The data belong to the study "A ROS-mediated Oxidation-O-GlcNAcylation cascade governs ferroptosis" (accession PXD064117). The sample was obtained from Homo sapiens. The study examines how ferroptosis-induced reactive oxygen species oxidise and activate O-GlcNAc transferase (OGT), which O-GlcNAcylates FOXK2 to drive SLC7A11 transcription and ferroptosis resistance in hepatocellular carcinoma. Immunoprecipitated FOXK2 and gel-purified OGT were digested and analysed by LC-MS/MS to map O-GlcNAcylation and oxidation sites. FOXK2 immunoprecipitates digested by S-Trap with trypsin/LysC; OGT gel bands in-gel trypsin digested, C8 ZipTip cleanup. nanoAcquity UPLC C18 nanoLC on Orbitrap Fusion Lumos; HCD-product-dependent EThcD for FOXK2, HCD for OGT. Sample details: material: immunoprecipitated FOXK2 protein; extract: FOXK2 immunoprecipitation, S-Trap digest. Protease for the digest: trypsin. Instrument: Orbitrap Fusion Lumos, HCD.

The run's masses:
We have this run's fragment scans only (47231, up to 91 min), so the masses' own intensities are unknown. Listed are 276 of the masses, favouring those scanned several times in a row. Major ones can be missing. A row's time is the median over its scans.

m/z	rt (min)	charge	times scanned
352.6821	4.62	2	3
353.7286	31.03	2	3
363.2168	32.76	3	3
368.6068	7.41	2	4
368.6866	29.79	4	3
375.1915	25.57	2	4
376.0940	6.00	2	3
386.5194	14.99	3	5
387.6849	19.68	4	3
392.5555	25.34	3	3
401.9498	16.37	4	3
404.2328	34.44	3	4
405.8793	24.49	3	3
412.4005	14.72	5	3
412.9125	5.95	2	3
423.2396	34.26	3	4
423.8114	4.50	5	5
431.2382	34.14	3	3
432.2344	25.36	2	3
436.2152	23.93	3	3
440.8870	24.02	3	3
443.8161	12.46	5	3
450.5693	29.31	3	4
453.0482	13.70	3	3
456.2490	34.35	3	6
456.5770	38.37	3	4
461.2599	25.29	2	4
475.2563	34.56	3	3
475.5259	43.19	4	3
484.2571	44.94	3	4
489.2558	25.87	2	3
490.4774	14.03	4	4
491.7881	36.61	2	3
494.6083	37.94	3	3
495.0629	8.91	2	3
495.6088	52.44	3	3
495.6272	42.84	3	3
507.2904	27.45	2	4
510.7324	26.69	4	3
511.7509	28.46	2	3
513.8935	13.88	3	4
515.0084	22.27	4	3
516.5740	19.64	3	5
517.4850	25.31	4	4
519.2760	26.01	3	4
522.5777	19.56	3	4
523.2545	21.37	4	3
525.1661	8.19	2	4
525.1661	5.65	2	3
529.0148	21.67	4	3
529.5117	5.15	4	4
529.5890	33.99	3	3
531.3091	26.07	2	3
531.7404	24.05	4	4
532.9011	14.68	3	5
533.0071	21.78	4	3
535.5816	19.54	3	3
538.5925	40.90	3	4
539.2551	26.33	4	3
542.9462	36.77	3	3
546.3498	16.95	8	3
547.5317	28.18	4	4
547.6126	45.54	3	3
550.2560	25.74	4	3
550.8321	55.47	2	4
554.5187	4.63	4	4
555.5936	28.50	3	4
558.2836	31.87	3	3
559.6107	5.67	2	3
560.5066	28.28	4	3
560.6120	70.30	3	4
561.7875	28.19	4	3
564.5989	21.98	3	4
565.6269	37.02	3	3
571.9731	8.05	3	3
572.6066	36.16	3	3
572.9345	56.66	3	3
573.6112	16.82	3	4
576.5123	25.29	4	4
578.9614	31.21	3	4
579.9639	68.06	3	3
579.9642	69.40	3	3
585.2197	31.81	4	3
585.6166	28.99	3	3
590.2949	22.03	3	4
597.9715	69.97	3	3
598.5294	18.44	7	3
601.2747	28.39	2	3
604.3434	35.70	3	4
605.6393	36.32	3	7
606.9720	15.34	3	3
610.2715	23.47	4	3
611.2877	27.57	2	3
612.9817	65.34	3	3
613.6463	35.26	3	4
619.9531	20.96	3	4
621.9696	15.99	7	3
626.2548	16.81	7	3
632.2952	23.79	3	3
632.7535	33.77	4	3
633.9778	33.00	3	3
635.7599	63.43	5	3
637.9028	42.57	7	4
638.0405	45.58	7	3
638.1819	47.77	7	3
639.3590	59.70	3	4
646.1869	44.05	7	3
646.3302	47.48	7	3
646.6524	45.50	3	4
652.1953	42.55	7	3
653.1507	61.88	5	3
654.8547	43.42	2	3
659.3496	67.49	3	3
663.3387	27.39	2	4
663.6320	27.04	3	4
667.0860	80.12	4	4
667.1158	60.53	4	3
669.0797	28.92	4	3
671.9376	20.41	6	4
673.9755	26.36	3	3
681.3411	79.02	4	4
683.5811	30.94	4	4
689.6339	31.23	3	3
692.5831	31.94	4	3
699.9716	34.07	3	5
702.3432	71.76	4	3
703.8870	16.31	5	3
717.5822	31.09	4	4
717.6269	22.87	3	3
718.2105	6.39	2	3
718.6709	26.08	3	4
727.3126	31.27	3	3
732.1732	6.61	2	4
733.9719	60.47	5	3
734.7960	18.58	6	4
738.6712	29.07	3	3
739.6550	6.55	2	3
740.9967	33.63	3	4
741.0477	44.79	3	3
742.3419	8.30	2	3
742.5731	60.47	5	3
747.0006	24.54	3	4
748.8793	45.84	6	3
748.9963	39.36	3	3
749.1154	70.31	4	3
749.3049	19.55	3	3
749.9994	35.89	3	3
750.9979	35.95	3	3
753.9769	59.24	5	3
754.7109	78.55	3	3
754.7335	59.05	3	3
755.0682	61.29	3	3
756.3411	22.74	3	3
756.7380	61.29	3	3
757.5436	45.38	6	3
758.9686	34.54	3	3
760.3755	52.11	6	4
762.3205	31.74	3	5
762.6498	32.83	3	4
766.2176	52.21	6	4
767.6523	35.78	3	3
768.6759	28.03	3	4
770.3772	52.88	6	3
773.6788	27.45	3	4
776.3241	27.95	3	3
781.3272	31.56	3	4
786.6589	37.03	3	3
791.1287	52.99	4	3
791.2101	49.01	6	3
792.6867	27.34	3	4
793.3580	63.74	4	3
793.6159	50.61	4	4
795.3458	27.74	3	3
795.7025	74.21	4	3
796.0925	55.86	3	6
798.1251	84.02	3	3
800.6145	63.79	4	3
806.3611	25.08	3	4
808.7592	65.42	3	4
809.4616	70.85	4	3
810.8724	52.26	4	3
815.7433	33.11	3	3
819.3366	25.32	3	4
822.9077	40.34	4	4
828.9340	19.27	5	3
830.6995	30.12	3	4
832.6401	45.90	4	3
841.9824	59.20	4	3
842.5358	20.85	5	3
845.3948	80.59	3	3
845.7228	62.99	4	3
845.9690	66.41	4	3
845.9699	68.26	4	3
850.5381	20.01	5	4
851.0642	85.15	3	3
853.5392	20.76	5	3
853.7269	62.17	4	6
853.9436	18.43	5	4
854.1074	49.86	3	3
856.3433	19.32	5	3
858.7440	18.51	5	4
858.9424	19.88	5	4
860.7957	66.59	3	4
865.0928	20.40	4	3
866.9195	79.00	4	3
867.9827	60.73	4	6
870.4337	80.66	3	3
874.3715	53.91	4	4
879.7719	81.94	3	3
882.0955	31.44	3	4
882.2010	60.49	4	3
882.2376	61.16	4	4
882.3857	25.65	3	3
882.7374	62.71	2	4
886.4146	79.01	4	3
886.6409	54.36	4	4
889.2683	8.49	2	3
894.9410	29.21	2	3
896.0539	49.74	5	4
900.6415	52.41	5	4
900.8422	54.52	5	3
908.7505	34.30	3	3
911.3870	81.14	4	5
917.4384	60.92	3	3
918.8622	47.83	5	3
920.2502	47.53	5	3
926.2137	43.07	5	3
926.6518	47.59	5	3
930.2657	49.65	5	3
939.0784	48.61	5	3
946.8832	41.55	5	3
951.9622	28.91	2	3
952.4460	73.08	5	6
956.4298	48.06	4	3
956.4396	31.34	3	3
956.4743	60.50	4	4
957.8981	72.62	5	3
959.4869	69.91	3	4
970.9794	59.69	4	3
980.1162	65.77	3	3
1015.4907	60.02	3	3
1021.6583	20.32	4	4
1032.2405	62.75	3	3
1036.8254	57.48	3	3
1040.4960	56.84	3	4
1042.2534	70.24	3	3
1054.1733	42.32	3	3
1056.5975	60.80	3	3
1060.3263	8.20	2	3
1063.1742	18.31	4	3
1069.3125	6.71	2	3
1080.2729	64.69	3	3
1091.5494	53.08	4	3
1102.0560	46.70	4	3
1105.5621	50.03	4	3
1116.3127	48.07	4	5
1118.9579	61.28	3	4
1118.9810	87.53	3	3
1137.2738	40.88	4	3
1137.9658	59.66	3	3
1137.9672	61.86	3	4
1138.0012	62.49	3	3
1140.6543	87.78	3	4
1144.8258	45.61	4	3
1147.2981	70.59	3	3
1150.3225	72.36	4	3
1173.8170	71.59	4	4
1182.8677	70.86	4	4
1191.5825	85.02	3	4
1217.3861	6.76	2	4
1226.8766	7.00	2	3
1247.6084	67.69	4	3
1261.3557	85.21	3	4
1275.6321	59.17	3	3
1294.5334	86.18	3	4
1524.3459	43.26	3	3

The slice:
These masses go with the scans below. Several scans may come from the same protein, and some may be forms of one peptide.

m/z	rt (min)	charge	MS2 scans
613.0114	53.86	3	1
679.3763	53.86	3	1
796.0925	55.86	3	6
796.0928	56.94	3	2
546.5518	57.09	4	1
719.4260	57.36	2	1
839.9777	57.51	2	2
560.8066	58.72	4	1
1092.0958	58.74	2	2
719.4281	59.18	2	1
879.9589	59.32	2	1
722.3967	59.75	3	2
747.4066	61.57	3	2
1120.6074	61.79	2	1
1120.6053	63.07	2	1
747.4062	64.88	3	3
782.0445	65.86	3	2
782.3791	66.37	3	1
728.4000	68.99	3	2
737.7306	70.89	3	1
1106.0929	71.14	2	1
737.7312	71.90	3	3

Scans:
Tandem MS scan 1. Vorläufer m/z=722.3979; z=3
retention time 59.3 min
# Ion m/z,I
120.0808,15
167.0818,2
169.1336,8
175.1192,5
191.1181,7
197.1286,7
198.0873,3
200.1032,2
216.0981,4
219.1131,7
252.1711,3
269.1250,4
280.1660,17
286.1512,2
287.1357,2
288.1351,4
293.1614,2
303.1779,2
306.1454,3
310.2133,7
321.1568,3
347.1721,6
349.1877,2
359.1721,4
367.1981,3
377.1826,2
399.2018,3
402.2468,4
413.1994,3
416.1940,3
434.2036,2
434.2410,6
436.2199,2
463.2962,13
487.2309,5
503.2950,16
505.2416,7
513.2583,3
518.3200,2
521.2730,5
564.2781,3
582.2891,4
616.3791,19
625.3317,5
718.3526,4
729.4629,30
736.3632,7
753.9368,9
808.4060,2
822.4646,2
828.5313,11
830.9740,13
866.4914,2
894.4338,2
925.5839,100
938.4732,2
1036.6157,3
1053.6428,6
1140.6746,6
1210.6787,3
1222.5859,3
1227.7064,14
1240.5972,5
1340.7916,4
Assigned peaks:
175.1192 y_1 +R
303.1779 y_2 +Q
402.2468 y_3 +V
503.2950 y_4 +T
616.3791 y_5 +I
729.4629 y_6 +L
828.5313 y_7 +V
925.5839 y_8 +P
463.2962 y_8(2+)
1053.6428 y_9 +Q
1140.6746 y_10 +S
1227.7064 y_11 +S
1340.7916 y_12 +L
753.9368 y_14(2+) +S[Dehydrated]P
830.9740 y_16(2+) +PG
866.4914 y_17(2+) +A
219.1131 b_2 +FA
347.1721 b_3 +Q
434.2036 b_4 +S
505.2416 b_5 +A
938.4732 b_10
1240.5972 b_13 +SSQ
286.1512 y_2-NH3
1036.6157 y_9-NH3
518.3200 y_9-H2O(2+)
1210.6787 y_11-NH3
822.4646 y_16-NH3(2+)
416.1940 b_4-H2O
487.2309 b_5-H2O
1222.5859 b_13-H2O
191.1181 a_2
167.0818 int S[Dehydrated]P
169.1336 int PV-CO
197.1286 int PV
198.0873 int QS-H2O
200.1032 int AQ
216.0981 int QS
269.1250 int AQS-H2O
280.1660 int S[Dehydrated]PL
287.1357 int AQS
310.2133 int PVL
321.1568 int PGS[Dehydrated]P
367.1981 int S[Dehydrated]PLS
434.2410 int PGS[Dehydrated]PL
521.2730 int PGS[Dehydrated]PLS
120.0808 imm. F
Match: FAQSAPGS[Dehydrated]PLSSQPVLITVQR - highly likely, 85%

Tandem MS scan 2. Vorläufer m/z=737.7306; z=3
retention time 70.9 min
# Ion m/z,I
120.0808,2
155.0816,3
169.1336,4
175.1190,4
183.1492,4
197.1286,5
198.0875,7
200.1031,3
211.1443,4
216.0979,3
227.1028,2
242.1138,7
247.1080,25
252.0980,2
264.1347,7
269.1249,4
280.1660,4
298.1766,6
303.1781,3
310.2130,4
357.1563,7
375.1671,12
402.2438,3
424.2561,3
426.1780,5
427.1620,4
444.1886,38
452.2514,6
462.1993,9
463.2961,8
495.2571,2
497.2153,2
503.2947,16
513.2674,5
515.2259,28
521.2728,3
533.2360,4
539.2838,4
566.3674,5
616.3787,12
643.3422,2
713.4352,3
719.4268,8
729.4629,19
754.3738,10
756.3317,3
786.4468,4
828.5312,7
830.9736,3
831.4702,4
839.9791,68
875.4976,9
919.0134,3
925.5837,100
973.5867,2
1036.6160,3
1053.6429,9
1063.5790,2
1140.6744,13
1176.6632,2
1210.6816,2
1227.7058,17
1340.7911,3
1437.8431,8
Relative to scan 1, this peptide measures about 46.00 Da heavier. Recurring here: that scan's y_6, y_7, y_8, y_8(2+), y_9, y_10, y_11 and y_12.
Assigned peaks:
175.1190 y_1 +R
303.1781 y_2 +Q
402.2438 y_3 +V
503.2947 y_4 +T
616.3787 y_5 +I
729.4629 y_6 +L
828.5312 y_7 +V
925.5837 y_8 +P
463.2961 y_8(2+)
1053.6429 y_9 +Q
1140.6744 y_10 +S
1227.7058 y_11 +S
1340.7911 y_12 +L
1437.8431 y_13 +P
719.4268 y_13(2+)
839.9791 y_16(2+) +PGS
875.4976 y_17(2+) +A
919.0134 y_18(2+) +S
247.1080 b_2 +[Formyl]-FA
375.1671 b_3 +Q
462.1993 b_4 +S
533.2360 b_5 +A
1036.6160 y_9-NH3
1210.6816 y_11-NH3
830.9736 y_16-H2O(2+)
831.4702 y_16-NH3(2+)
357.1563 b_3-H2O
444.1886 b_4-H2O
515.2259 b_5-H2O
756.3317 b_8-H2O
155.0816 int PG
169.1336 int PV-CO
183.1492 int PL-CO
197.1286 int PV
198.0875 int QS-H2O
200.1031 int AQ
211.1443 int PL
216.0979 int QS
242.1138 int PGS
280.1660 int SPL-H2O
298.1766 int SPL
310.2130 int PVL
452.2514 int PGSPL
513.2674 int PLSSQ
539.2838 int PGSPLS
120.0808 imm. F
Match: [Formyl]-FAQSAPGSPLSSQPVLITVQR - more likely than not, 80%

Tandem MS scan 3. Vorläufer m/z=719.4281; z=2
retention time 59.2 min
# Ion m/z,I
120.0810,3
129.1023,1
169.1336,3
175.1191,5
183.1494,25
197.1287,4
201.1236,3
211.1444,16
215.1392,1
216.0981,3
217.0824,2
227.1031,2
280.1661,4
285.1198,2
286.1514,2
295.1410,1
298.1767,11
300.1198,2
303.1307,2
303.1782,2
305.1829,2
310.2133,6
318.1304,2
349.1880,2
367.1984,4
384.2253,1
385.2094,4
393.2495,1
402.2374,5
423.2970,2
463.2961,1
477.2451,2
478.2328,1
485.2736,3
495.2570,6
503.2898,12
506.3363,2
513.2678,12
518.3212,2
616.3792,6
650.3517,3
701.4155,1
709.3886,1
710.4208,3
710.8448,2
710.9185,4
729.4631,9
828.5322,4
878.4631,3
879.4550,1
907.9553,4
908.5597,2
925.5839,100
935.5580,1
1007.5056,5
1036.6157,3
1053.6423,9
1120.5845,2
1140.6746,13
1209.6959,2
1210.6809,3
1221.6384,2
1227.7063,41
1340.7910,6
Compared with scan 1, the neutral mass is about 727.33 Da lighter. Recurring here: that scan's y_6, y_7, y_8, y_8(2+), y_9, y_10, y_11 and y_12. Moved by the same mass: scan 1's b_10 to 211.1444 (b_2 here), b_13 to 513.2678 (b_5 here).
Assigned peaks:
175.1191 y_1 +R
303.1782 y_2 +Q
503.2898 y_4 +TV
616.3792 y_5 +I
729.4631 y_6 +L
828.5322 y_7 +V
925.5839 y_8 +P
463.2961 y_8(2+)
1053.6423 y_9 +Q
1140.6746 y_10 +S
1227.7063 y_11 +S
1340.7910 y_12 +L
211.1444 b_2 +PL
298.1767 b_3 +S
385.2094 b_4 +S
513.2678 b_5 +Q
709.3886 b_7 +PV
935.5580 b_9 +LI
286.1514 y_2-NH3
908.5597 y_8-NH3
518.3212 y_9-H2O(2+)
1209.6959 y_11-H2O
1210.6809 y_11-NH3
280.1661 b_3-H2O
367.1984 b_4-H2O
495.2570 b_5-H2O
183.1494 a_2
485.2736 a_5
710.4208 p-H2O(2+)
710.9185 p-NH3(2+)
169.1336 int PV-CO
197.1287 int PV
201.1236 int LS
215.1392 int IT
216.0981 int SQ
285.1198 int SSQ-H2O
303.1307 int SSQ
310.2133 int PVL
423.2970 int PVLI
Match: PLSSQPVLITVQR - almost certain, 99%

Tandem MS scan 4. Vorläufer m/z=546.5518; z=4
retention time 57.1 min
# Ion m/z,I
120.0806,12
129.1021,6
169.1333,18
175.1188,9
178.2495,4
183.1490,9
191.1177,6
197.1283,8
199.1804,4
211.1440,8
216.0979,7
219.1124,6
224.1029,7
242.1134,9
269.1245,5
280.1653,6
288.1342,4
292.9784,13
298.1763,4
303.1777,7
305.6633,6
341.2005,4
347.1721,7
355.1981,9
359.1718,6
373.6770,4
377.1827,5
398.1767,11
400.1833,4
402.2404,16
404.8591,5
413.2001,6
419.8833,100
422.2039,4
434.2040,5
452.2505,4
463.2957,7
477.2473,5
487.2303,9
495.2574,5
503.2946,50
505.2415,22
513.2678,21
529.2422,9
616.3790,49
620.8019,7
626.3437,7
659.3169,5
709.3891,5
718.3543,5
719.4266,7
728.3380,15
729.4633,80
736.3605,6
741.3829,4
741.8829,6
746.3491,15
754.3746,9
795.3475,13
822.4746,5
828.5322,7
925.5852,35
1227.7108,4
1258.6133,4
Relative to scan 1, the neutral mass is about 18.01 Da heavier. Recurring here: that scan's y_2, y_4, y_5, y_6, y_7, y_8, y_8(2+) and y_11. Shifted by that mass: scan 1's b_13 to 1258.6133.
Assigned peaks:
175.1188 y_1 +R
303.1777 y_2 +Q
503.2946 y_4 +TV
616.3790 y_5 +I
729.4633 y_6 +L
828.5322 y_7 +V
925.5852 y_8 +P
463.2957 y_8(2+)
1227.7108 y_11 +SSQ
719.4266 y_13(2+) +PL
219.1124 b_2 +FA
347.1721 b_3 +Q
434.2040 b_4 +S
505.2415 b_5 +A
659.3169 b_7 +PG
746.3491 b_8 +S
1258.6133 b_13
487.2303 b_5-H2O
728.3380 b_8-H2O
191.1177 a_2
477.2473 a_5
718.3543 a_8
169.1333 int PV-CO
183.1490 int PL-CO
197.1283 int PV
211.1440 int PL
216.0979 int QS
224.1029 int PGS-H2O
242.1134 int PGS
280.1653 int SPL-H2O
298.1763 int SPL
355.1981 int GSPL
400.1833 int SSQP
452.2505 int PGSPL
513.2678 int PLSSQ
120.0806 imm. F
Match: FAQSAPGSPLSSQPVLITVQR - almost certain, 99%

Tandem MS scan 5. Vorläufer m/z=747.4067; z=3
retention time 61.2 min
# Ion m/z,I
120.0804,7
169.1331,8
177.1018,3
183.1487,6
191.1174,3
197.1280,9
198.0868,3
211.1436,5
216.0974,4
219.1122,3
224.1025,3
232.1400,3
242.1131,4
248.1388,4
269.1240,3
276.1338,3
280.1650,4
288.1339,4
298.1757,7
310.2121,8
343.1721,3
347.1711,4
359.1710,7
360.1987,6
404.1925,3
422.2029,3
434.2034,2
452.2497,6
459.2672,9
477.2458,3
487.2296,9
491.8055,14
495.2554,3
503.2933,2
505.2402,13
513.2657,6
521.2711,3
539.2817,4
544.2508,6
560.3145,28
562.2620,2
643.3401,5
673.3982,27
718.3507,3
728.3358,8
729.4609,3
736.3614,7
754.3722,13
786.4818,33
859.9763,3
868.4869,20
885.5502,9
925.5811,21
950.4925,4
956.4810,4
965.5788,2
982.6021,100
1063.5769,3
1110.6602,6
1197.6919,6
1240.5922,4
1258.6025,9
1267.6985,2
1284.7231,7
Assigned peaks: no ion series assigned
Match: no confident match

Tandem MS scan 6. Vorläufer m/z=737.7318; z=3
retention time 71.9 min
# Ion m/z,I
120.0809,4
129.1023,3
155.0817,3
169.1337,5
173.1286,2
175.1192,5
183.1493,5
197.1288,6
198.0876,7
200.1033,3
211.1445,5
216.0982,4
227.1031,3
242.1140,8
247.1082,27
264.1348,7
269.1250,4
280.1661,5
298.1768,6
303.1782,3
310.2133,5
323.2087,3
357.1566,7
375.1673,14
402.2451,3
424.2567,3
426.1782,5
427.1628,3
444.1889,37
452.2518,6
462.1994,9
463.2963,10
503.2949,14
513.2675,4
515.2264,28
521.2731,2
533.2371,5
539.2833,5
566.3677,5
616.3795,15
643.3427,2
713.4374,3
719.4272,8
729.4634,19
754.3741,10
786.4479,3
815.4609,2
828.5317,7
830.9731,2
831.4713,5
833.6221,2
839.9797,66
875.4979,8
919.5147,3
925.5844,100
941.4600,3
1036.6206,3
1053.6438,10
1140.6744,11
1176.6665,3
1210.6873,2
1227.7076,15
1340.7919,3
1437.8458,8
Relative to scan 4, the neutral mass is about 28.00 Da heavier. Recurring here: scan 4's y_4, y_5, y_6, y_7, y_8, y_8(2+), y_11 and y_13(2+). Moved by the same mass: scan 4's b_2 to 247.1082, b_3 to 375.1673, b_4 to 462.1994, b_5 to 533.2371.
Assigned peaks:
175.1192 y_1 +R
303.1782 y_2 +Q
402.2451 y_3 +V
503.2949 y_4 +T
616.3795 y_5 +I
729.4634 y_6 +L
828.5317 y_7 +V
925.5844 y_8 +P
463.2963 y_8(2+)
1053.6438 y_9 +Q
1140.6744 y_10 +S
1227.7076 y_11 +S
1340.7919 y_12 +L
1437.8458 y_13 +P
719.4272 y_13(2+)
839.9797 y_16(2+) +PGS
875.4979 y_17(2+) +A
247.1082 b_2 +[Formyl]-FA
375.1673 b_3 +Q
462.1994 b_4 +S
533.2371 b_5 +A
1036.6206 y_9-NH3
1210.6873 y_11-NH3
830.9731 y_16-H2O(2+)
831.4713 y_16-NH3(2+)
357.1566 b_3-H2O
444.1889 b_4-H2O
515.2264 b_5-H2O
155.0817 int PG
169.1337 int PV-CO
183.1493 int PL-CO
197.1288 int PV
198.0876 int QS-H2O
200.1033 int AQ
211.1445 int PL
216.0982 int QS
242.1140 int PGS
280.1661 int SPL-H2O
298.1768 int SPL
310.2133 int PVL
452.2518 int PGSPL
513.2675 int PLSSQ
539.2833 int PGSPLS
120.0809 imm. F
Match: [Formyl]-FAQSAPGSPLSSQPVLITVQR - highly likely, 85%

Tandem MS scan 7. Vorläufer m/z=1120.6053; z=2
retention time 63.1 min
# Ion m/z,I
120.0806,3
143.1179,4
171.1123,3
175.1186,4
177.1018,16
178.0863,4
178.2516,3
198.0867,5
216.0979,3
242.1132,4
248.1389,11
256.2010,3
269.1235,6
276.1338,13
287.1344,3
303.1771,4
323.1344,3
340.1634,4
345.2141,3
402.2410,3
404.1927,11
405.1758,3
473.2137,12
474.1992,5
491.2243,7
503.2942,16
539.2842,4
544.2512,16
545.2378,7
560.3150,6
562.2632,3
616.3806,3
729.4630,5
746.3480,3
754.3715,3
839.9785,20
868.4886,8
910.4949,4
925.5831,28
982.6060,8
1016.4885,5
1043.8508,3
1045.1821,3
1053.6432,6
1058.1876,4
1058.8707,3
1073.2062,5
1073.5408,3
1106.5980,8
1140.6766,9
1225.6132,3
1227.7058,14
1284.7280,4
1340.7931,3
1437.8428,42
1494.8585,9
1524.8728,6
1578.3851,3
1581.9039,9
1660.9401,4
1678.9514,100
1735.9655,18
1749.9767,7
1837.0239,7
Compared with scan 4, this peptide measures about 57.02 Da heavier. Recurring here: that scan's y_1, y_2, y_4, y_5, y_6, y_8 and y_11. Moved by the same mass: that scan's b_2 to 276.1338, b_3 to 404.1927, b_4 to 491.2243, b_5 to 562.2632.
Assigned peaks:
175.1186 y_1 +R
303.1771 y_2 +Q
402.2410 y_3 +V
503.2942 y_4 +T
616.3806 y_5 +I
729.4630 y_6 +L
925.5831 y_8 +PV
1053.6432 y_9 +Q
1140.6766 y_10 +S
1227.7058 y_11 +S
1340.7931 y_12 +L
1437.8428 y_13 +P
1524.8728 y_14 +S
1581.9039 y_15 +G
1678.9514 y_16 +P
839.9785 y_16(2+)
1749.9767 y_17 +A
1837.0239 y_18 +S
276.1338 b_2 +[Carbamidomethyl]-FA
404.1927 b_3 +Q
491.2243 b_4 +S
562.2632 b_5 +A
1660.9401 y_16-H2O
910.4949 y_18-NH3(2+)
473.2137 b_4-H2O
474.1992 b_4-NH3
544.2512 b_5-H2O
545.2378 b_5-NH3
177.1018 a_1
248.1389 a_2
198.0867 int QS-H2O
216.0979 int QS
242.1132 int PGS
269.1235 int AQS-H2O
287.1344 int AQS
539.2842 int PGSPLS
120.0806 imm. F
Match: [Carbamidomethyl]-FAQSAPGSPLSSQPVLITVQR - more likely than not, 65%

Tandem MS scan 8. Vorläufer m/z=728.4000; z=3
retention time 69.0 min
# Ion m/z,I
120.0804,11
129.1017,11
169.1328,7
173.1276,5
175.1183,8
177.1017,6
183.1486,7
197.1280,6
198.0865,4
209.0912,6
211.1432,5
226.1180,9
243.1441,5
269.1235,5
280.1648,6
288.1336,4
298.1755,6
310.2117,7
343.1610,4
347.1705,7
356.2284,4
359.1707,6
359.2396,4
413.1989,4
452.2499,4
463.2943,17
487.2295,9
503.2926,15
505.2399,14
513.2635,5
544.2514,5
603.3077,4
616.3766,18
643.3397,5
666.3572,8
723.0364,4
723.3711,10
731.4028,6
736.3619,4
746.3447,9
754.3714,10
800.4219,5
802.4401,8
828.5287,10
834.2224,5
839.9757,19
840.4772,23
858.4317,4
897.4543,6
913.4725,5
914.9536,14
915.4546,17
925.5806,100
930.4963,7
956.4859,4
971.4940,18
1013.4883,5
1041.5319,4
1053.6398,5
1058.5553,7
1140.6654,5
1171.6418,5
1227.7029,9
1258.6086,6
Same neutral mass as scan 4, at another charge, but 12 min later. Recurring here: scan 4's b_13, y_1, y_4, y_5, y_7, y_8, y_8(2+) and y_11.
Assigned peaks:
175.1183 y_1 +R
503.2926 y_4 +TVQ
616.3766 y_5 +I
828.5287 y_7 +VL
925.5806 y_8 +P
463.2943 y_8(2+)
1053.6398 y_9 +Q
1140.6654 y_10 +S
1227.7029 y_11 +S
839.9757 y_16(2+)
347.1705 b_3 +FAQ
505.2399 b_5 +SA
746.3447 b_8 +PGS
956.4859 b_10 +PL
1258.6086 b_13 +SSQ
243.1441 y_4-H2O(2+)
356.2284 y_6-H2O(2+)
487.2295 b_5-H2O
169.1328 int PV-CO
183.1486 int PL-CO
197.1280 int PV
211.1432 int PL
226.1180 int QP
280.1648 int SPL-H2O
298.1755 int SPL
310.2117 int PVL
452.2499 int PGSPL
513.2635 int PLSSQ
120.0804 imm. F
840.4772 y_16(2+) isotope
Match: FAQSAPGSPLSSQPVLITVQR - almost certain, 99%

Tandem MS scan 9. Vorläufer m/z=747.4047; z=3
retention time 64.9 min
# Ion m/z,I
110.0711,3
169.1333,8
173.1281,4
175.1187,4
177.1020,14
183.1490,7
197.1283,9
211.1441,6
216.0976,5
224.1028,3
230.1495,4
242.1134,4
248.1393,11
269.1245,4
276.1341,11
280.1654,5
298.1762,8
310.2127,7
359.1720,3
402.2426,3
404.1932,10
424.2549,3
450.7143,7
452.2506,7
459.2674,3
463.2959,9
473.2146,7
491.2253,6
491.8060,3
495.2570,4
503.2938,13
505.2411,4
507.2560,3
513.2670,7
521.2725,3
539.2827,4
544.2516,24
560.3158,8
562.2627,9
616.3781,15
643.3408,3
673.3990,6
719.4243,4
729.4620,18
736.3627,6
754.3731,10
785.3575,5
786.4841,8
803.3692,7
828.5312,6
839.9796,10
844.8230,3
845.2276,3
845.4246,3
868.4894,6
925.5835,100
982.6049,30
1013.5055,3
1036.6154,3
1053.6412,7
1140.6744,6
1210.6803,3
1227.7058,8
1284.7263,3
Compared with scan 8, the neutral mass is about 57.01 Da heavier. Shared peaks include scan 8's y_5, y_7, y_8, y_8(2+), y_9, y_10, y_11 and y_16(2+). Shifted by that mass: scan 8's b_3 to 404.1932, b_5 to 562.2627, b_8 to 803.3692, b_10 to 1013.5055.
Assigned peaks:
175.1187 y_1 +R
402.2426 y_3 +VQ
503.2938 y_4 +T
616.3781 y_5 +I
729.4620 y_6 +L
828.5312 y_7 +V
925.5835 y_8 +P
463.2959 y_8(2+)
1053.6412 y_9 +Q
1140.6744 y_10 +S
1227.7058 y_11 +S
719.4243 y_13(2+) +PL
839.9796 y_16(2+) +PGS
276.1341 b_2 +[Carbamidomethyl]-FA
404.1932 b_3 +Q
491.2253 b_4 +S
562.2627 b_5 +A
803.3692 b_8 +PGS
1013.5055 b_10 +PL
1036.6154 y_9-NH3
1210.6803 y_11-NH3
473.2146 b_4-H2O
544.2516 b_5-H2O
785.3575 b_8-H2O
177.1020 a_1
248.1393 a_2
169.1333 int PV-CO
183.1490 int PL-CO
197.1283 int PV
211.1441 int PL
216.0976 int QS
224.1028 int PGS-H2O
242.1134 int PGS
280.1654 int SPL-H2O
298.1762 int SPL
310.2127 int PVL
452.2506 int PGSPL
513.2670 int PLSSQ
539.2827 int PGSPLS
Match: [Carbamidomethyl]-FAQSAPGSPLSSQPVLITVQR - more likely than not, 70%

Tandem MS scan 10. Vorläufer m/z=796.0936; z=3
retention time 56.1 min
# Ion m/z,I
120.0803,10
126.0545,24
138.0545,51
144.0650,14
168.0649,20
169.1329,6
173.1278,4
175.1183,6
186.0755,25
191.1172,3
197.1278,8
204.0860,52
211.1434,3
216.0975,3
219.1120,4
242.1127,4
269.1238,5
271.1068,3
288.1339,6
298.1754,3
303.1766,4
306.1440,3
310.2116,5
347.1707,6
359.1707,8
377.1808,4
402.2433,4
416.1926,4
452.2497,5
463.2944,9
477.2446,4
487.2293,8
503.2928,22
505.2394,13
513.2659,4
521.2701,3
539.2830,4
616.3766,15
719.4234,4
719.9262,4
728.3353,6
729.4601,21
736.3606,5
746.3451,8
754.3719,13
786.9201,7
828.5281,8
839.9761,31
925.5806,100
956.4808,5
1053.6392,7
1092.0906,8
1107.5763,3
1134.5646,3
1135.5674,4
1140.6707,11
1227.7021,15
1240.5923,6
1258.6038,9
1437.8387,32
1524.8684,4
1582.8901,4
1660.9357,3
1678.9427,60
Assigned peaks:
175.1183 y_1 +R
303.1766 y_2 +Q
402.2433 y_3 +V
503.2928 y_4 +T
616.3766 y_5 +I
729.4601 y_6 +L
828.5281 y_7 +V
925.5806 y_8 +P
463.2944 y_8(2+)
1053.6392 y_9 +Q
1140.6707 y_10 +S
1227.7021 y_11 +S
1437.8387 y_13 +PL
719.4234 y_13(2+)
1524.8684 y_14 +S
1678.9427 y_16 +PG
839.9761 y_16(2+)
219.1120 b_2 +FA
347.1707 b_3 +Q
505.2394 b_5 +SA
746.3451 b_8 +PGS
956.4808 b_10 +PL
1258.6038 b_13 +SSQ
1660.9357 y_16-H2O
416.1926 b_4-H2O
487.2293 b_5-H2O
728.3353 b_8-H2O
1240.5923 b_13-H2O
191.1172 a_2
477.2446 a_5
138.0545 oxonium HexNAc fragment
144.0650 oxonium HexNAc fragment
168.0649 oxonium HexNAc-2H2O
186.0755 oxonium HexNAc-H2O
204.0860 oxonium HexNAc
1092.0906 Y0(2+)
169.1329 int PV-CO
197.1278 int PV
211.1434 int PL
216.0975 int QS
242.1127 int PGS
298.1754 int SPL
310.2116 int PVL
452.2497 int PGSPL
513.2659 int PLSSQ
539.2830 int PGSPLS
120.0803 imm. F
719.9262 y_13(2+) isotope
Match: FAQSAPGSPLSSQPVLITVQR with O-linked sugar of composition HexNAc1 (+203.079 Da) (unlocalised) - highly likely, 90%

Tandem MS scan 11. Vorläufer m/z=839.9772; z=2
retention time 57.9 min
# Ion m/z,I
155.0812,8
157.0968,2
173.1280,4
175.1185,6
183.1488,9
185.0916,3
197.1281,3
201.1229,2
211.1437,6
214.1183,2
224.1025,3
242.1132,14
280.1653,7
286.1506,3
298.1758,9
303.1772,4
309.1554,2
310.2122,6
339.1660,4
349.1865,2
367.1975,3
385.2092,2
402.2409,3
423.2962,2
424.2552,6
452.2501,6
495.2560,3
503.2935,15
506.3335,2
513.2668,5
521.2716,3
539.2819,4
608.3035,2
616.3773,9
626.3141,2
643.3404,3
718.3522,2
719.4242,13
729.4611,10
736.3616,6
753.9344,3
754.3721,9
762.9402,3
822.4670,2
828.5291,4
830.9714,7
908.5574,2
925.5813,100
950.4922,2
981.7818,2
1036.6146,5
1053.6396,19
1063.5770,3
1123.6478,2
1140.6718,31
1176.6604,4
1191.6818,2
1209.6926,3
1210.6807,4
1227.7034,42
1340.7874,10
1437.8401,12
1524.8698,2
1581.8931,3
Relative to scan 3, the neutral mass is about 241.10 Da heavier. Recurring here: scan 3's y_5, y_6, y_7, y_8, y_9, y_10, y_11 and y_12. Shifted by that mass: that scan's b_2 to 452.2501 (b_5 here), b_3 to 539.2819 (b_6 here), b_4 to 626.3141 (b_7 here), b_5 to 754.3721 (b_8 here), b_7 to 950.4922 (b_10 here).
Assigned peaks:
175.1185 y_1 +R
303.1772 y_2 +Q
402.2409 y_3 +V
503.2935 y_4 +T
616.3773 y_5 +I
729.4611 y_6 +L
828.5291 y_7 +V
925.5813 y_8 +P
1053.6396 y_9 +Q
1140.6718 y_10 +S
1227.7034 y_11 +S
1340.7874 y_12 +L
1437.8401 y_13 +P
719.4242 y_13(2+)
1524.8698 y_14 +S
762.9402 y_14(2+)
1581.8931 y_15 +G
155.0812 b_2 +PG
242.1132 b_3 +S
339.1660 b_4 +P
452.2501 b_5 +L
539.2819 b_6 +S
626.3141 b_7 +S
754.3721 b_8 +Q
950.4922 b_10 +PV
1063.5770 b_11 +L
1176.6604 b_12 +I
286.1506 y_2-NH3
908.5574 y_8-NH3
1036.6146 y_9-NH3
1123.6478 y_10-NH3
1209.6926 y_11-H2O
1210.6807 y_11-NH3
753.9344 y_14-H2O(2+)
224.1025 b_3-H2O
521.2716 b_6-H2O
608.3035 b_7-H2O
736.3616 b_8-H2O
214.1183 a_3
424.2552 a_5
830.9714 p-H2O(2+)
157.0968 int SP-CO
173.1280 int LS-CO
183.1488 int PL-CO
185.0916 int SP
197.1281 int PV
201.1229 int LS
211.1437 int PL
280.1653 int SPL-H2O
298.1758 int SPL
310.2122 int PVL
385.2092 int SPLS
423.2962 int PVLI
513.2668 int PLSSQ
Match: PGSPLSSQPVLITVQR - almost certain, 99%

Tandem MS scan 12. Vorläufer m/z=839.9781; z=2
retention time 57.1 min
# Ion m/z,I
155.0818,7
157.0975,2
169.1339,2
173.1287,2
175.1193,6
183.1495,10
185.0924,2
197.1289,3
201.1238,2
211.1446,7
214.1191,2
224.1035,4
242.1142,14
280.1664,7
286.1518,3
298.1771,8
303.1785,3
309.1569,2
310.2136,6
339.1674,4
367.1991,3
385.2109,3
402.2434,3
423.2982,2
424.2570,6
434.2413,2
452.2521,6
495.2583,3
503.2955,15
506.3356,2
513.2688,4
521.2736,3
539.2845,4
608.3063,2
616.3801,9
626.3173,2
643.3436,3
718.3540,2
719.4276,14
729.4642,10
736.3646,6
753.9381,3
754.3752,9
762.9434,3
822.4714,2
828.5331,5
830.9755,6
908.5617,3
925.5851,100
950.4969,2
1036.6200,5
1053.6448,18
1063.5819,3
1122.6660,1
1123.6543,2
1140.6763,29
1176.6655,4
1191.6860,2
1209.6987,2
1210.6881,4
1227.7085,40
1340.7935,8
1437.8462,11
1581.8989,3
Same precursor as scan 11. Recurring here: scan 11's y_9, y_10, y_11, y_12, y_13, y_13(2+), y_14(2+) and y_15.
Assigned peaks:
175.1193 y_1 +R
303.1785 y_2 +Q
402.2434 y_3 +V
503.2955 y_4 +T
616.3801 y_5 +I
729.4642 y_6 +L
828.5331 y_7 +V
925.5851 y_8 +P
1053.6448 y_9 +Q
1140.6763 y_10 +S
1227.7085 y_11 +S
1340.7935 y_12 +L
1437.8462 y_13 +P
719.4276 y_13(2+)
762.9434 y_14(2+) +S
1581.8989 y_15 +G
155.0818 b_2 +PG
242.1142 b_3 +S
339.1674 b_4 +P
452.2521 b_5 +L
539.2845 b_6 +S
626.3173 b_7 +S
754.3752 b_8 +Q
950.4969 b_10 +PV
1063.5819 b_11 +L
1176.6655 b_12 +I
286.1518 y_2-NH3
908.5617 y_8-NH3
1036.6200 y_9-NH3
1122.6660 y_10-H2O
1123.6543 y_10-NH3
1209.6987 y_11-H2O
1210.6881 y_11-NH3
753.9381 y_14-H2O(2+)
224.1035 b_3-H2O
434.2413 b_5-H2O
521.2736 b_6-H2O
608.3063 b_7-H2O
736.3646 b_8-H2O
214.1191 a_3
424.2570 a_5
830.9755 p-H2O(2+)
157.0975 int SP-CO
169.1339 int PV-CO
173.1287 int LS-CO
183.1495 int PL-CO
185.0924 int SP
197.1289 int PV
201.1238 int LS
211.1446 int PL
280.1664 int SPL-H2O
298.1771 int SPL
310.2136 int PVL
385.2109 int SPLS
423.2982 int PVLI
513.2688 int PLSSQ
Match: PGSPLSSQPVLITVQR - almost certain, 99%

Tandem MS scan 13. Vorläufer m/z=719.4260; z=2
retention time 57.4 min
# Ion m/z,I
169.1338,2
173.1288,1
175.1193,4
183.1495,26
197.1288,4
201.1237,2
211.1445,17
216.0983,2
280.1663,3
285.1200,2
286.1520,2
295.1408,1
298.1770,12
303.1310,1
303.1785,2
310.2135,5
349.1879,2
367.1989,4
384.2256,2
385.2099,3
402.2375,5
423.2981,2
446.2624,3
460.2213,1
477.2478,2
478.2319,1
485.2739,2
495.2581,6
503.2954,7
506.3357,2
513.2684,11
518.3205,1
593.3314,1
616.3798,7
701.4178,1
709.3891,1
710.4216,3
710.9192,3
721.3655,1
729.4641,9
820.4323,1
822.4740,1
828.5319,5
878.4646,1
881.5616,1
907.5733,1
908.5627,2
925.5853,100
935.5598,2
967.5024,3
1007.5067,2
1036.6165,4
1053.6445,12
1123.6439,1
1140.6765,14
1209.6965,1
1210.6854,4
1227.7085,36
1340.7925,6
Same precursor as scan 3, but 2 min earlier. Recurring here: that scan's y_5, y_6, y_7, y_8, y_9, y_10, y_11 and y_12.
Assigned peaks:
175.1193 y_1 +R
303.1785 y_2 +Q
503.2954 y_4 +TV
616.3798 y_5 +I
729.4641 y_6 +L
828.5319 y_7 +V
925.5853 y_8 +P
1053.6445 y_9 +Q
1140.6765 y_10 +S
1227.7085 y_11 +S
1340.7925 y_12 +L
211.1445 b_2 +PL
298.1770 b_3 +S
385.2099 b_4 +S
513.2684 b_5 +Q
709.3891 b_7 +PV
822.4740 b_8 +L
935.5598 b_9 +I
286.1520 y_2-NH3
907.5733 y_8-H2O
908.5627 y_8-NH3
518.3205 y_9-H2O(2+)
1123.6439 y_10-NH3
1209.6965 y_11-H2O
1210.6854 y_11-NH3
280.1663 b_3-H2O
367.1989 b_4-H2O
495.2581 b_5-H2O
183.1495 a_2
485.2739 a_5
710.4216 p-H2O(2+)
710.9192 p-NH3(2+)
169.1338 int PV-CO
173.1288 int LS-CO
197.1288 int PV
201.1237 int LS
216.0983 int SQ
285.1200 int SSQ-H2O
303.1310 int SSQ
310.2135 int PVL
423.2981 int PVLI
Match: PLSSQPVLITVQR - almost certain, 99%

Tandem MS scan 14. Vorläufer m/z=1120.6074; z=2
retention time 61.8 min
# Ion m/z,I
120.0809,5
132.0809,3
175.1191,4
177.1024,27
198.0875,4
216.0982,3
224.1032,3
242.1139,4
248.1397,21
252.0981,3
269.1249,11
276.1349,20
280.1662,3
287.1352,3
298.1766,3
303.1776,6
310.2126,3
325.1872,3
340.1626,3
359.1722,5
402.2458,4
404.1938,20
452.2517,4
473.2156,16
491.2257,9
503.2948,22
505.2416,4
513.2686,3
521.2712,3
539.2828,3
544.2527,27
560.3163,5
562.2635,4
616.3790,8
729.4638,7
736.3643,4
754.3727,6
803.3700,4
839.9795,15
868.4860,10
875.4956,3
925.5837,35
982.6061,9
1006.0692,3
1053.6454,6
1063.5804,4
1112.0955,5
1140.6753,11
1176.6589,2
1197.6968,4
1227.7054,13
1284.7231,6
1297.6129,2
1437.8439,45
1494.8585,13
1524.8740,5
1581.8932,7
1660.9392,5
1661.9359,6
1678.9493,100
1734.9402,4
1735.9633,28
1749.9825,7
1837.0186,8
Against scan 8, the neutral mass is about 57.02 Da heavier. Recurring here: that scan's y_1, y_4, y_5, y_8, y_9, y_10, y_11 and y_16(2+). Shifted by that mass: that scan's b_3 to 404.1938, b_5 to 562.2635, b_8 to 803.3700.
Assigned peaks:
175.1191 y_1 +R
303.1776 y_2 +Q
402.2458 y_3 +V
503.2948 y_4 +T
616.3790 y_5 +I
729.4638 y_6 +L
925.5837 y_8 +PV
1053.6454 y_9 +Q
1140.6753 y_10 +S
1227.7054 y_11 +S
1437.8439 y_13 +PL
1524.8740 y_14 +S
1581.8932 y_15 +G
1678.9493 y_16 +P
839.9795 y_16(2+)
1749.9825 y_17 +A
875.4956 y_17(2+)
1837.0186 y_18 +S
276.1349 b_2 +[Carbamidomethyl]-FA
404.1938 b_3 +Q
491.2257 b_4 +S
562.2635 b_5 +A
803.3700 b_8 +PGS
1660.9392 y_16-H2O
1661.9359 y_16-NH3
473.2156 b_4-H2O
544.2527 b_5-H2O
1297.6129 b_13-H2O
177.1024 a_1
248.1397 a_2
1112.0955 p-NH3(2+)
198.0875 int QS-H2O
216.0982 int QS
224.1032 int PGS-H2O
242.1139 int PGS
269.1249 int AQS-H2O
280.1662 int SPL-H2O
287.1352 int AQS
298.1766 int SPL
310.2126 int PVL
325.1872 int QPV
452.2517 int PGSPL
513.2686 int PLSSQ
539.2828 int PGSPLS
120.0809 imm. F
Match: [Carbamidomethyl]-FAQSAPGSPLSSQPVLITVQR - more likely than not, 70%

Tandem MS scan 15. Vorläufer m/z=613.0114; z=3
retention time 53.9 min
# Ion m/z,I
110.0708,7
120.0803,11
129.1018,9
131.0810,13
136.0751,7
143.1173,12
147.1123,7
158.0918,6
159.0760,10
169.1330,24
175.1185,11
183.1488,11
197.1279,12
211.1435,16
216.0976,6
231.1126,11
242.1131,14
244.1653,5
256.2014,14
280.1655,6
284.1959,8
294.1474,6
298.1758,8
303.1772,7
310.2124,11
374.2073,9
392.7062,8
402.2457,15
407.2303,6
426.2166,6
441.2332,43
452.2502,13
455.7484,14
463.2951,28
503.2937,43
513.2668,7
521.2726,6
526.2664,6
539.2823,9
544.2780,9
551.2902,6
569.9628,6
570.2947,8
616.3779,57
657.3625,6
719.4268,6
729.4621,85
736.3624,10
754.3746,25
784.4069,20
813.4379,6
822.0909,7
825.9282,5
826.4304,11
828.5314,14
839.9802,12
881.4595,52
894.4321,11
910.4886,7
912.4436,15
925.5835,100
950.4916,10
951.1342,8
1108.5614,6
Compared with scan 12, this peptide measures about 158.07 Da heavier. The peaks in common include scan 12's y_2, y_3, y_4, y_5, y_6, y_7, y_8 and y_13(2+). Moved by the same mass: scan 12's b_8 to 912.4436 (b_10 here), b_10 to 1108.5614 (b_12 here).
Assigned peaks:
175.1185 y_1 +R
303.1772 y_2 +Q
402.2457 y_3 +V
503.2937 y_4 +T
616.3779 y_5 +I
729.4621 y_6 +L
828.5314 y_7 +V
925.5835 y_8 +P
463.2951 y_8(2+)
719.4268 y_13(2+)
839.9802 y_16(2+) +PGS
159.0760 b_2 +SA
912.4436 b_10
1108.5614 b_12 +PV
158.0918 y_1-NH3
894.4321 b_10-H2O
131.0810 a_2
169.1330 int PV-CO
183.1488 int PL-CO
197.1279 int PV
211.1435 int PL
216.0976 int SQ
242.1131 int PGS
280.1655 int SPL-H2O
298.1758 int SPL
310.2124 int PVL
452.2502 int PGSPL
513.2668 int PLSSQ
539.2823 int PGSPLS
Match: SAPGSPLSSQPVLITVQR - almost certain, 99%

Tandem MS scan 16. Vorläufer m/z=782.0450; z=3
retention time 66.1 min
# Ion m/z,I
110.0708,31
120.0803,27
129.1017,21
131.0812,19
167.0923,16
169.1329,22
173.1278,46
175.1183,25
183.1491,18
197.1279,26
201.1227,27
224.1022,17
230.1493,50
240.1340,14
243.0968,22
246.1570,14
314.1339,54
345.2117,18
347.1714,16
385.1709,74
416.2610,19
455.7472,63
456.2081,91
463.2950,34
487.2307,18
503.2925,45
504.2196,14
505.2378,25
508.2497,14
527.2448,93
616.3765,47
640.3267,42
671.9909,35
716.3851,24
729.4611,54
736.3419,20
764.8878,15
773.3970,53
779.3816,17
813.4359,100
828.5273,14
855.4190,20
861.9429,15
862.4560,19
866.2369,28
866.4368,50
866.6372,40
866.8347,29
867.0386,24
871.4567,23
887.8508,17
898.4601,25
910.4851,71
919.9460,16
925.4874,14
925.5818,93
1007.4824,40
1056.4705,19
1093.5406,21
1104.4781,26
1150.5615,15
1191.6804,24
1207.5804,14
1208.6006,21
Assigned peaks:
175.1183 y_1 +R
503.2925 y_4 +TVQ
616.3765 y_5 +I
729.4611 y_6 +L
828.5273 y_7 +V
925.5818 y_8 +P
463.2950 y_8(2+)
919.9460 y_16(2+)
347.1714 b_3 +FAQ
505.2378 b_5 +SA
487.2307 b_5-H2O
120.0803 imm. F
Match: FAQSAPGS[Phospho]PLS[Phospho]SQPVLITVQR selected as M+1 - about even, 40%; FAQSAPGS[Phospho]PLSS[Phospho]QPVLITVQR selected as M+1 - less likely, 30%; FAQSAPGSPLS[Phospho]S[Phospho]QPVLITVQR selected as M+1 - less likely, 15%

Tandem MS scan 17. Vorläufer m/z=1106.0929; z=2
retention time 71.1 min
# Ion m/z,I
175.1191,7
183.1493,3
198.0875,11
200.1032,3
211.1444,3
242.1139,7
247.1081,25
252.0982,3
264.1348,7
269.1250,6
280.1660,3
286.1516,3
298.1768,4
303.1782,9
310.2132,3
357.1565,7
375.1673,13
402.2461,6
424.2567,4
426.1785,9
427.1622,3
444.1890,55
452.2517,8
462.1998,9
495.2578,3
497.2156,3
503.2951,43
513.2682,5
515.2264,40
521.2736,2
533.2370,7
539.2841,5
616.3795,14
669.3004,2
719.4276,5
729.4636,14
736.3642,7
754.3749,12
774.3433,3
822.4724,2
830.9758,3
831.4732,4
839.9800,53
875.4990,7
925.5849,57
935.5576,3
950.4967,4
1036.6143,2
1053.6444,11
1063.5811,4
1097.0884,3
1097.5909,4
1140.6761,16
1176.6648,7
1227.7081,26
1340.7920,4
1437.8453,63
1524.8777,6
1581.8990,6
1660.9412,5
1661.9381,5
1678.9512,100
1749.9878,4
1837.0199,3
Same neutral mass as scan 6, in a different charge state. The peaks in common include scan 6's y_9, y_10, y_11, y_12, y_13, y_13(2+), y_16(2+) and y_17(2+).
Assigned peaks:
175.1191 y_1 +R
303.1782 y_2 +Q
402.2461 y_3 +V
503.2951 y_4 +T
616.3795 y_5 +I
729.4636 y_6 +L
925.5849 y_8 +PV
1053.6444 y_9 +Q
1140.6761 y_10 +S
1227.7081 y_11 +S
1340.7920 y_12 +L
1437.8453 y_13 +P
719.4276 y_13(2+)
1524.8777 y_14 +S
1581.8990 y_15 +G
1678.9512 y_16 +P
839.9800 y_16(2+)
1749.9878 y_17 +A
875.4990 y_17(2+)
1837.0199 y_18 +S
247.1081 b_2 +[Formyl]-FA
375.1673 b_3 +Q
462.1998 b_4 +S
533.2370 b_5 +A
774.3433 b_8 +PGS
286.1516 y_2-NH3
1036.6143 y_9-NH3
1660.9412 y_16-H2O
1661.9381 y_16-NH3
830.9758 y_16-H2O(2+)
831.4732 y_16-NH3(2+)
357.1565 b_3-H2O
444.1890 b_4-H2O
515.2264 b_5-H2O
669.3004 b_7-H2O
1097.0884 p-H2O(2+)
1097.5909 p-NH3(2+)
183.1493 int PL-CO
200.1032 int AQ
211.1444 int PL
242.1139 int PGS
280.1660 int SPL-H2O
298.1768 int SPL
310.2132 int PVL
452.2517 int PGSPL
513.2682 int PLSSQ
539.2841 int PGSPLS
Match: [Formyl]-FAQSAPGSPLSSQPVLITVQR - highly likely, 85%

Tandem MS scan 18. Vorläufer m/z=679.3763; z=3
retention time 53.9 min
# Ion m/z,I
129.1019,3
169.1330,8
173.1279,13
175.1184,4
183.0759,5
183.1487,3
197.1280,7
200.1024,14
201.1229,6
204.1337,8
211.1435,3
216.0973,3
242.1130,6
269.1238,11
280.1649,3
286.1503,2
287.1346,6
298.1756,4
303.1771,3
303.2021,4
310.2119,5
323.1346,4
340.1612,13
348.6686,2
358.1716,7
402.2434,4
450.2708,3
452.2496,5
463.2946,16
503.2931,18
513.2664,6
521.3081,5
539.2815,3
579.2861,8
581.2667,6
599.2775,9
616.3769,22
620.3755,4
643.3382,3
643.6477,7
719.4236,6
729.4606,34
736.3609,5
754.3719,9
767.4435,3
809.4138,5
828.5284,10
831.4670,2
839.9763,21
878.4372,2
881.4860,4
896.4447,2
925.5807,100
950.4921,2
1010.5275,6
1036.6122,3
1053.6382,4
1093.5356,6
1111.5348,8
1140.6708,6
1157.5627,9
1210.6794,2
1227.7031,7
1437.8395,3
Compared with scan 4, this peptide measures about 147.07 Da lighter. The peaks in common include that scan's y_4, y_5, y_6, y_7, y_8, y_8(2+), y_11 and y_13(2+). Moved by the same mass: that scan's b_3 to 200.1024 (b_2 here), b_4 to 287.1346 (b_3 here), b_5 to 358.1716 (b_4 here), b_8 to 599.2775 (b_7 here), b_13 to 1111.5348 (b_12 here).
Assigned peaks:
175.1184 y_1 +R
303.1771 y_2 +Q
402.2434 y_3 +V
503.2931 y_4 +T
616.3769 y_5 +I
729.4606 y_6 +L
828.5284 y_7 +V
925.5807 y_8 +P
463.2946 y_8(2+)
1053.6382 y_9 +Q
1140.6708 y_10 +S
1227.7031 y_11 +S
1437.8395 y_13 +PL
719.4236 y_13(2+)
839.9763 y_16(2+) +PGS
200.1024 b_2 +AQ
287.1346 b_3 +S
358.1716 b_4 +A
599.2775 b_7 +PGS
809.4138 b_9 +PL
896.4447 b_10 +S
1111.5348 b_12 +SQ
286.1503 y_2-NH3
1036.6122 y_9-NH3
1210.6794 y_11-NH3
831.4670 y_16-NH3(2+)
183.0759 b_2-NH3
269.1238 b_3-H2O
340.1612 b_4-H2O
581.2667 b_7-H2O
878.4372 b_10-H2O
169.1330 int PV-CO
173.1279 int LS-CO
183.1487 int PL-CO
197.1280 int PV
201.1229 int LS
211.1435 int PL
216.0973 int QS
242.1130 int PGS
280.1649 int SPL-H2O
298.1756 int SPL
310.2119 int PVL
452.2496 int PGSPL
513.2664 int PLSSQ
539.2815 int PGSPLS
Match: AQSAPGSPLSSQPVLITVQR - almost certain, 99%

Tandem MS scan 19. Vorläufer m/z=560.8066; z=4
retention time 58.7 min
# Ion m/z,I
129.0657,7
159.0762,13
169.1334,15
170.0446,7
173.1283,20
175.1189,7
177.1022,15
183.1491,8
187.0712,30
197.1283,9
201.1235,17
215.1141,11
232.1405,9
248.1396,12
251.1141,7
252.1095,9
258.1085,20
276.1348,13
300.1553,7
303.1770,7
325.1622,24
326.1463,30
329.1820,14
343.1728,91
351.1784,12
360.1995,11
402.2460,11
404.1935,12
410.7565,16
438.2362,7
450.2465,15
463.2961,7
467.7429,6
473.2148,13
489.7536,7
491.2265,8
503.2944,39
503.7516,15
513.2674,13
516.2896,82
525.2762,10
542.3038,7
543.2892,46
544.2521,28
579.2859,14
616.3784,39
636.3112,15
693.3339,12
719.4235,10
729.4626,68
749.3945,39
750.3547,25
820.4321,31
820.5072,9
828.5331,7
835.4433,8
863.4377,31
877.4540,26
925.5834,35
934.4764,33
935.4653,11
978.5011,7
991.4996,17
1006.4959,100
Compared with scan 8, the neutral mass is about 57.02 Da heavier. The peaks in common include scan 8's y_1, y_4, y_5, y_7, y_8 and y_8(2+). Moved by the same mass: that scan's b_3 to 404.1935.
Assigned peaks:
175.1189 y_1 +R
303.1770 y_2 +Q
402.2460 y_3 +V
503.2944 y_4 +T
616.3784 y_5 +I
729.4626 y_6 +L
828.5331 y_7 +V
925.5834 y_8 +P
463.2961 y_8(2+)
719.4235 y_13(2+)
276.1348 b_2 +[Carbamidomethyl]-FA
404.1935 b_3 +Q
491.2265 b_4 +S
473.2148 b_4-H2O
544.2521 b_5-H2O
177.1022 a_1
248.1396 a_2
329.1820 int TVQ
513.2674 int PLSSQ
Match: [Carbamidomethyl]-FAQSAPGSPLSSQPVLITVQR - more likely than not, 65%

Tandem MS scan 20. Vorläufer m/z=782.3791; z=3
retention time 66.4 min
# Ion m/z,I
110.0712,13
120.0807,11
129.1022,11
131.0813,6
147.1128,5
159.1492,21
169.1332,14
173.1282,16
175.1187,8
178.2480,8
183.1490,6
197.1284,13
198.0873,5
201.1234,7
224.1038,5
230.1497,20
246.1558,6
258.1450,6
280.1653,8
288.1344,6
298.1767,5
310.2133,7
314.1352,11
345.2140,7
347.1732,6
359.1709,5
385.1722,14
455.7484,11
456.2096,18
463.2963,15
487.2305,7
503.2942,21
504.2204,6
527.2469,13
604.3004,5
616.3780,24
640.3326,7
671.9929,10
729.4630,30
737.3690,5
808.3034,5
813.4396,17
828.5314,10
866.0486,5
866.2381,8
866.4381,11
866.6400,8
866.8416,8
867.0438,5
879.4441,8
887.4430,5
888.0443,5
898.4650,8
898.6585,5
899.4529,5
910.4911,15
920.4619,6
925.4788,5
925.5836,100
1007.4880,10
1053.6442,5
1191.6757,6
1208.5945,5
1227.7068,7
Assigned peaks:
175.1187 y_1 +R
503.2942 y_4 +TVQ
616.3780 y_5 +I
729.4630 y_6 +L
828.5314 y_7 +V
925.5836 y_8 +P
463.2963 y_8(2+)
1053.6442 y_9 +Q
1227.7068 y_11 +SS
347.1732 b_3 +FAQ
487.2305 b_5-H3PO4
808.3034 b_8-H3PO4
280.1653 int PLS-H2O
298.1767 int PLS
310.2133 int PVL
120.0807 imm. F
Match: FAQS[Phospho]APGS[Phospho]PLSSQPVLITVQR selected as M+2 - highly likely, 95%

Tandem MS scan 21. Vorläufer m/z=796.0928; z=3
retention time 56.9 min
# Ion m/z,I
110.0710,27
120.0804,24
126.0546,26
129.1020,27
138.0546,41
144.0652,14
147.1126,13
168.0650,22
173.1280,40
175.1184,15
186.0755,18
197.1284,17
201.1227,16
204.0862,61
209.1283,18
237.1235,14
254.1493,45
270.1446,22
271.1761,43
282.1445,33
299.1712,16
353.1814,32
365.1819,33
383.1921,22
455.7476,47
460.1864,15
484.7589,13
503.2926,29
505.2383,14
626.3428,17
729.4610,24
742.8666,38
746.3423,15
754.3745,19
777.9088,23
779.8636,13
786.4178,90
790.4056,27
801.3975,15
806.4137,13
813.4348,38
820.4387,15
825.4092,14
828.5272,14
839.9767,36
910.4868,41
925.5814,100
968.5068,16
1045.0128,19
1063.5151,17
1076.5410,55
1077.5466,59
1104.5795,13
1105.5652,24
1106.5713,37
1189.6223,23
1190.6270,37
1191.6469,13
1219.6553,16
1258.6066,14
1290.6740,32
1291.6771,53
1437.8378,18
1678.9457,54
Assigned peaks: no ion series assigned
Match: unassigned

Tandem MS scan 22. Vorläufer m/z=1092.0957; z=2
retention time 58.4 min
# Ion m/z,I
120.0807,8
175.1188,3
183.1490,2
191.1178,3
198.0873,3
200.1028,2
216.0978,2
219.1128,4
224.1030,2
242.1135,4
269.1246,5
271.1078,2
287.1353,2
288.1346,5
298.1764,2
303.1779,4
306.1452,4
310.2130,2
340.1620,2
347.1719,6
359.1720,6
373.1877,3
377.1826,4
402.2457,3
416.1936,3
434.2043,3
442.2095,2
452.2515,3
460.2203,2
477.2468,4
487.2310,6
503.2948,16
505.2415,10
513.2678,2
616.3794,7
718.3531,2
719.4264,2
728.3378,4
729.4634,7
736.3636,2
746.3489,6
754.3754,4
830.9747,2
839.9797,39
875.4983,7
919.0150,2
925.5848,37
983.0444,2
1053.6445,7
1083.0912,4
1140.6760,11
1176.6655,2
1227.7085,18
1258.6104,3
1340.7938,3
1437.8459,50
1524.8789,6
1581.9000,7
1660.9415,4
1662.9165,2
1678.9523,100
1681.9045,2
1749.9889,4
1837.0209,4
Same neutral mass as scan 4, at another charge. Recurring here: that scan's y_1, y_2, y_4, y_5, y_6, y_8, y_11 and y_13(2+).
Assigned peaks:
175.1188 y_1 +R
303.1779 y_2 +Q
402.2457 y_3 +V
503.2948 y_4 +T
616.3794 y_5 +I
729.4634 y_6 +L
925.5848 y_8 +PV
1053.6445 y_9 +Q
1140.6760 y_10 +S
1227.7085 y_11 +S
1340.7938 y_12 +L
1437.8459 y_13 +P
719.4264 y_13(2+)
1524.8789 y_14 +S
1581.9000 y_15 +G
1678.9523 y_16 +P
839.9797 y_16(2+)
1749.9889 y_17 +A
875.4983 y_17(2+)
1837.0209 y_18 +S
919.0150 y_18(2+)
983.0444 y_19(2+) +Q
219.1128 b_2 +FA
347.1719 b_3 +Q
434.2043 b_4 +S
505.2415 b_5 +A
746.3489 b_8 +PGS
1258.6104 b_13
1660.9415 y_16-H2O
830.9747 y_16-H2O(2+)
416.1936 b_4-H2O
487.2310 b_5-H2O
728.3378 b_8-H2O
191.1178 a_2
477.2468 a_5
718.3531 a_8
1083.0912 p-H2O(2+)
198.0873 int QS-H2O
200.1028 int AQ
216.0978 int QS
224.1030 int PGS-H2O
242.1135 int PGS
269.1246 int AQS-H2O
287.1353 int AQS
298.1764 int SPL
310.2130 int PVL
452.2515 int PGSPL
513.2678 int PLSSQ
120.0807 imm. F
Match: FAQSAPGSPLSSQPVLITVQR - almost certain, 99%

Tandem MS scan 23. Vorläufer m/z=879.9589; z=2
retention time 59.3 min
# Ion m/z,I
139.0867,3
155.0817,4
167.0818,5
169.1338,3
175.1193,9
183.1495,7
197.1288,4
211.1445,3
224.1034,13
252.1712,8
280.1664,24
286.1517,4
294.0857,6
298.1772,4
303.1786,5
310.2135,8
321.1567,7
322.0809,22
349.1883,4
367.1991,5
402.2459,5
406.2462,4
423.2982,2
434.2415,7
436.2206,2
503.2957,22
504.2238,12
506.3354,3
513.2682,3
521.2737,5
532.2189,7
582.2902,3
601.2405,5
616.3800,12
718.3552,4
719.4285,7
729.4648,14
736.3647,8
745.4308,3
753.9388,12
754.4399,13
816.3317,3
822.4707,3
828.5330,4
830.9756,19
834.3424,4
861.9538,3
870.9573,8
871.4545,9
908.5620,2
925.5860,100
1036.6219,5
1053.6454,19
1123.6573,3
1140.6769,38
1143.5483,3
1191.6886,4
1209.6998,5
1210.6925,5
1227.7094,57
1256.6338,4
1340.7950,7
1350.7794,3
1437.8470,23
Compared with scan 12, the neutral mass is about 79.96 Da heavier. Shared peaks include that scan's y_7, y_8, y_9, y_10, y_11, y_12, y_13 and y_13(2+). Moved by the same mass: scan 12's b_3 to 322.0809, b_5 to 532.2189, b_8 to 834.3424, b_11 to 1143.5483, b_12 to 1256.6338.
Assigned peaks:
175.1193 y_1 +R
303.1786 y_2 +Q
402.2459 y_3 +V
503.2957 y_4 +T
616.3800 y_5 +I
729.4648 y_6 +L
828.5330 y_7 +V
925.5860 y_8 +P
1053.6454 y_9 +Q
1140.6769 y_10 +S
1227.7094 y_11 +S
1340.7950 y_12 +L
1437.8470 y_13 +P
719.4285 y_13(2+)
155.0817 b_2 +PG
322.0809 b_3 +S[Phospho]
532.2189 b_5 +PL
834.3424 b_8 +SSQ
1143.5483 b_11 +PVL
1256.6338 b_12 +I
286.1517 y_2-NH3
908.5620 y_8-NH3
1036.6219 y_9-NH3
1123.6573 y_10-NH3
1209.6998 y_11-H2O
1210.6925 y_11-NH3
753.9388 y_14-H3PO4(2+)
224.1034 b_3-H3PO4
321.1567 b_4-H3PO4
434.2415 b_5-H3PO4
521.2737 b_6-H3PO4
601.2405 b_6-H2O
736.3647 b_8-H3PO4
816.3317 b_8-H2O
294.0857 a_3
504.2238 a_5
830.9756 p-H3PO4(2+)
870.9573 p-H2O(2+)
871.4545 p-NH3(2+)
169.1338 int PV-CO
183.1495 int PL-CO
197.1288 int PV
211.1445 int PL
280.1664 int PLS-H2O
298.1772 int PLS
310.2135 int PVL
423.2982 int PVLI
513.2682 int PLSSQ
754.4399 y_14-H3PO4(2+) isotope
Match: PGS[Phospho]PLSSQPVLITVQR - almost certain, 99%

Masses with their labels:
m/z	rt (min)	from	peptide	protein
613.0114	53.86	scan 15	SAPGSPLSSQPVLITVQR	FOXK2
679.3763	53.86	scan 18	AQSAPGSPLSSQPVLITVQR	FOXK2
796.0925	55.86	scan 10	FAQSAPGSPLSSQPVLITVQR + O-linked sugar of composition HexNAc1 (+203.079 Da) (site open)	FOXK2
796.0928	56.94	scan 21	not assigned	-
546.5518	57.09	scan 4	FAQSAPGSPLSSQPVLITVQR	FOXK2
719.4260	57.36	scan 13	PLSSQPVLITVQR	FOXK2
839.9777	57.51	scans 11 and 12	PGSPLSSQPVLITVQR	FOXK2
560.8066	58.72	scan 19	[Carbamidomethyl]-FAQSAPGSPLSSQPVLITVQR (uncertain)	FOXK2, if the peptide is right
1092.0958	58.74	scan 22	FAQSAPGSPLSSQPVLITVQR	FOXK2
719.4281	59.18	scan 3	PLSSQPVLITVQR	FOXK2
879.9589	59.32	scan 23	PGS[Phospho]PLSSQPVLITVQR	FOXK2
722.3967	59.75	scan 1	FAQSAPGS[Dehydrated]PLSSQPVLITVQR	FOXK2
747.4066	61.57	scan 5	not assigned	-
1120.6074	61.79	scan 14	[Carbamidomethyl]-FAQSAPGSPLSSQPVLITVQR (uncertain)	FOXK2, if the peptide is right
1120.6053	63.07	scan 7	[Carbamidomethyl]-FAQSAPGSPLSSQPVLITVQR (uncertain)	FOXK2, if the peptide is right
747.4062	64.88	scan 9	[Carbamidomethyl]-FAQSAPGSPLSSQPVLITVQR (uncertain)	FOXK2, if the peptide is right
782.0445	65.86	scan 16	FAQSAPGS[Phospho]PLS[Phospho]SQPVLITVQR selected as M+1 (site uncertain)	FOXK2
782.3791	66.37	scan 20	FAQS[Phospho]APGS[Phospho]PLSSQPVLITVQR selected as M+2	FOXK2
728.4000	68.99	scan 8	FAQSAPGSPLSSQPVLITVQR	FOXK2
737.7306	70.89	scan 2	[Formyl]-FAQSAPGSPLSSQPVLITVQR (uncertain)	FOXK2, if the peptide is right
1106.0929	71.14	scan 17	[Formyl]-FAQSAPGSPLSSQPVLITVQR	FOXK2
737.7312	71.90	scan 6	[Formyl]-FAQSAPGSPLSSQPVLITVQR	FOXK2

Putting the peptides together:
- Scans 1, 3, 4, 6, 8, 10, 11, 12, 13, 15, 16, 17, 18, 20, 22 and 23: 5 peptides of Forkhead box protein K2 (FOXK2, Q01167). These scans cover residues 421-441 of its 660 residues. Scans 2, 7, 9, 14 and 19 may belong here too.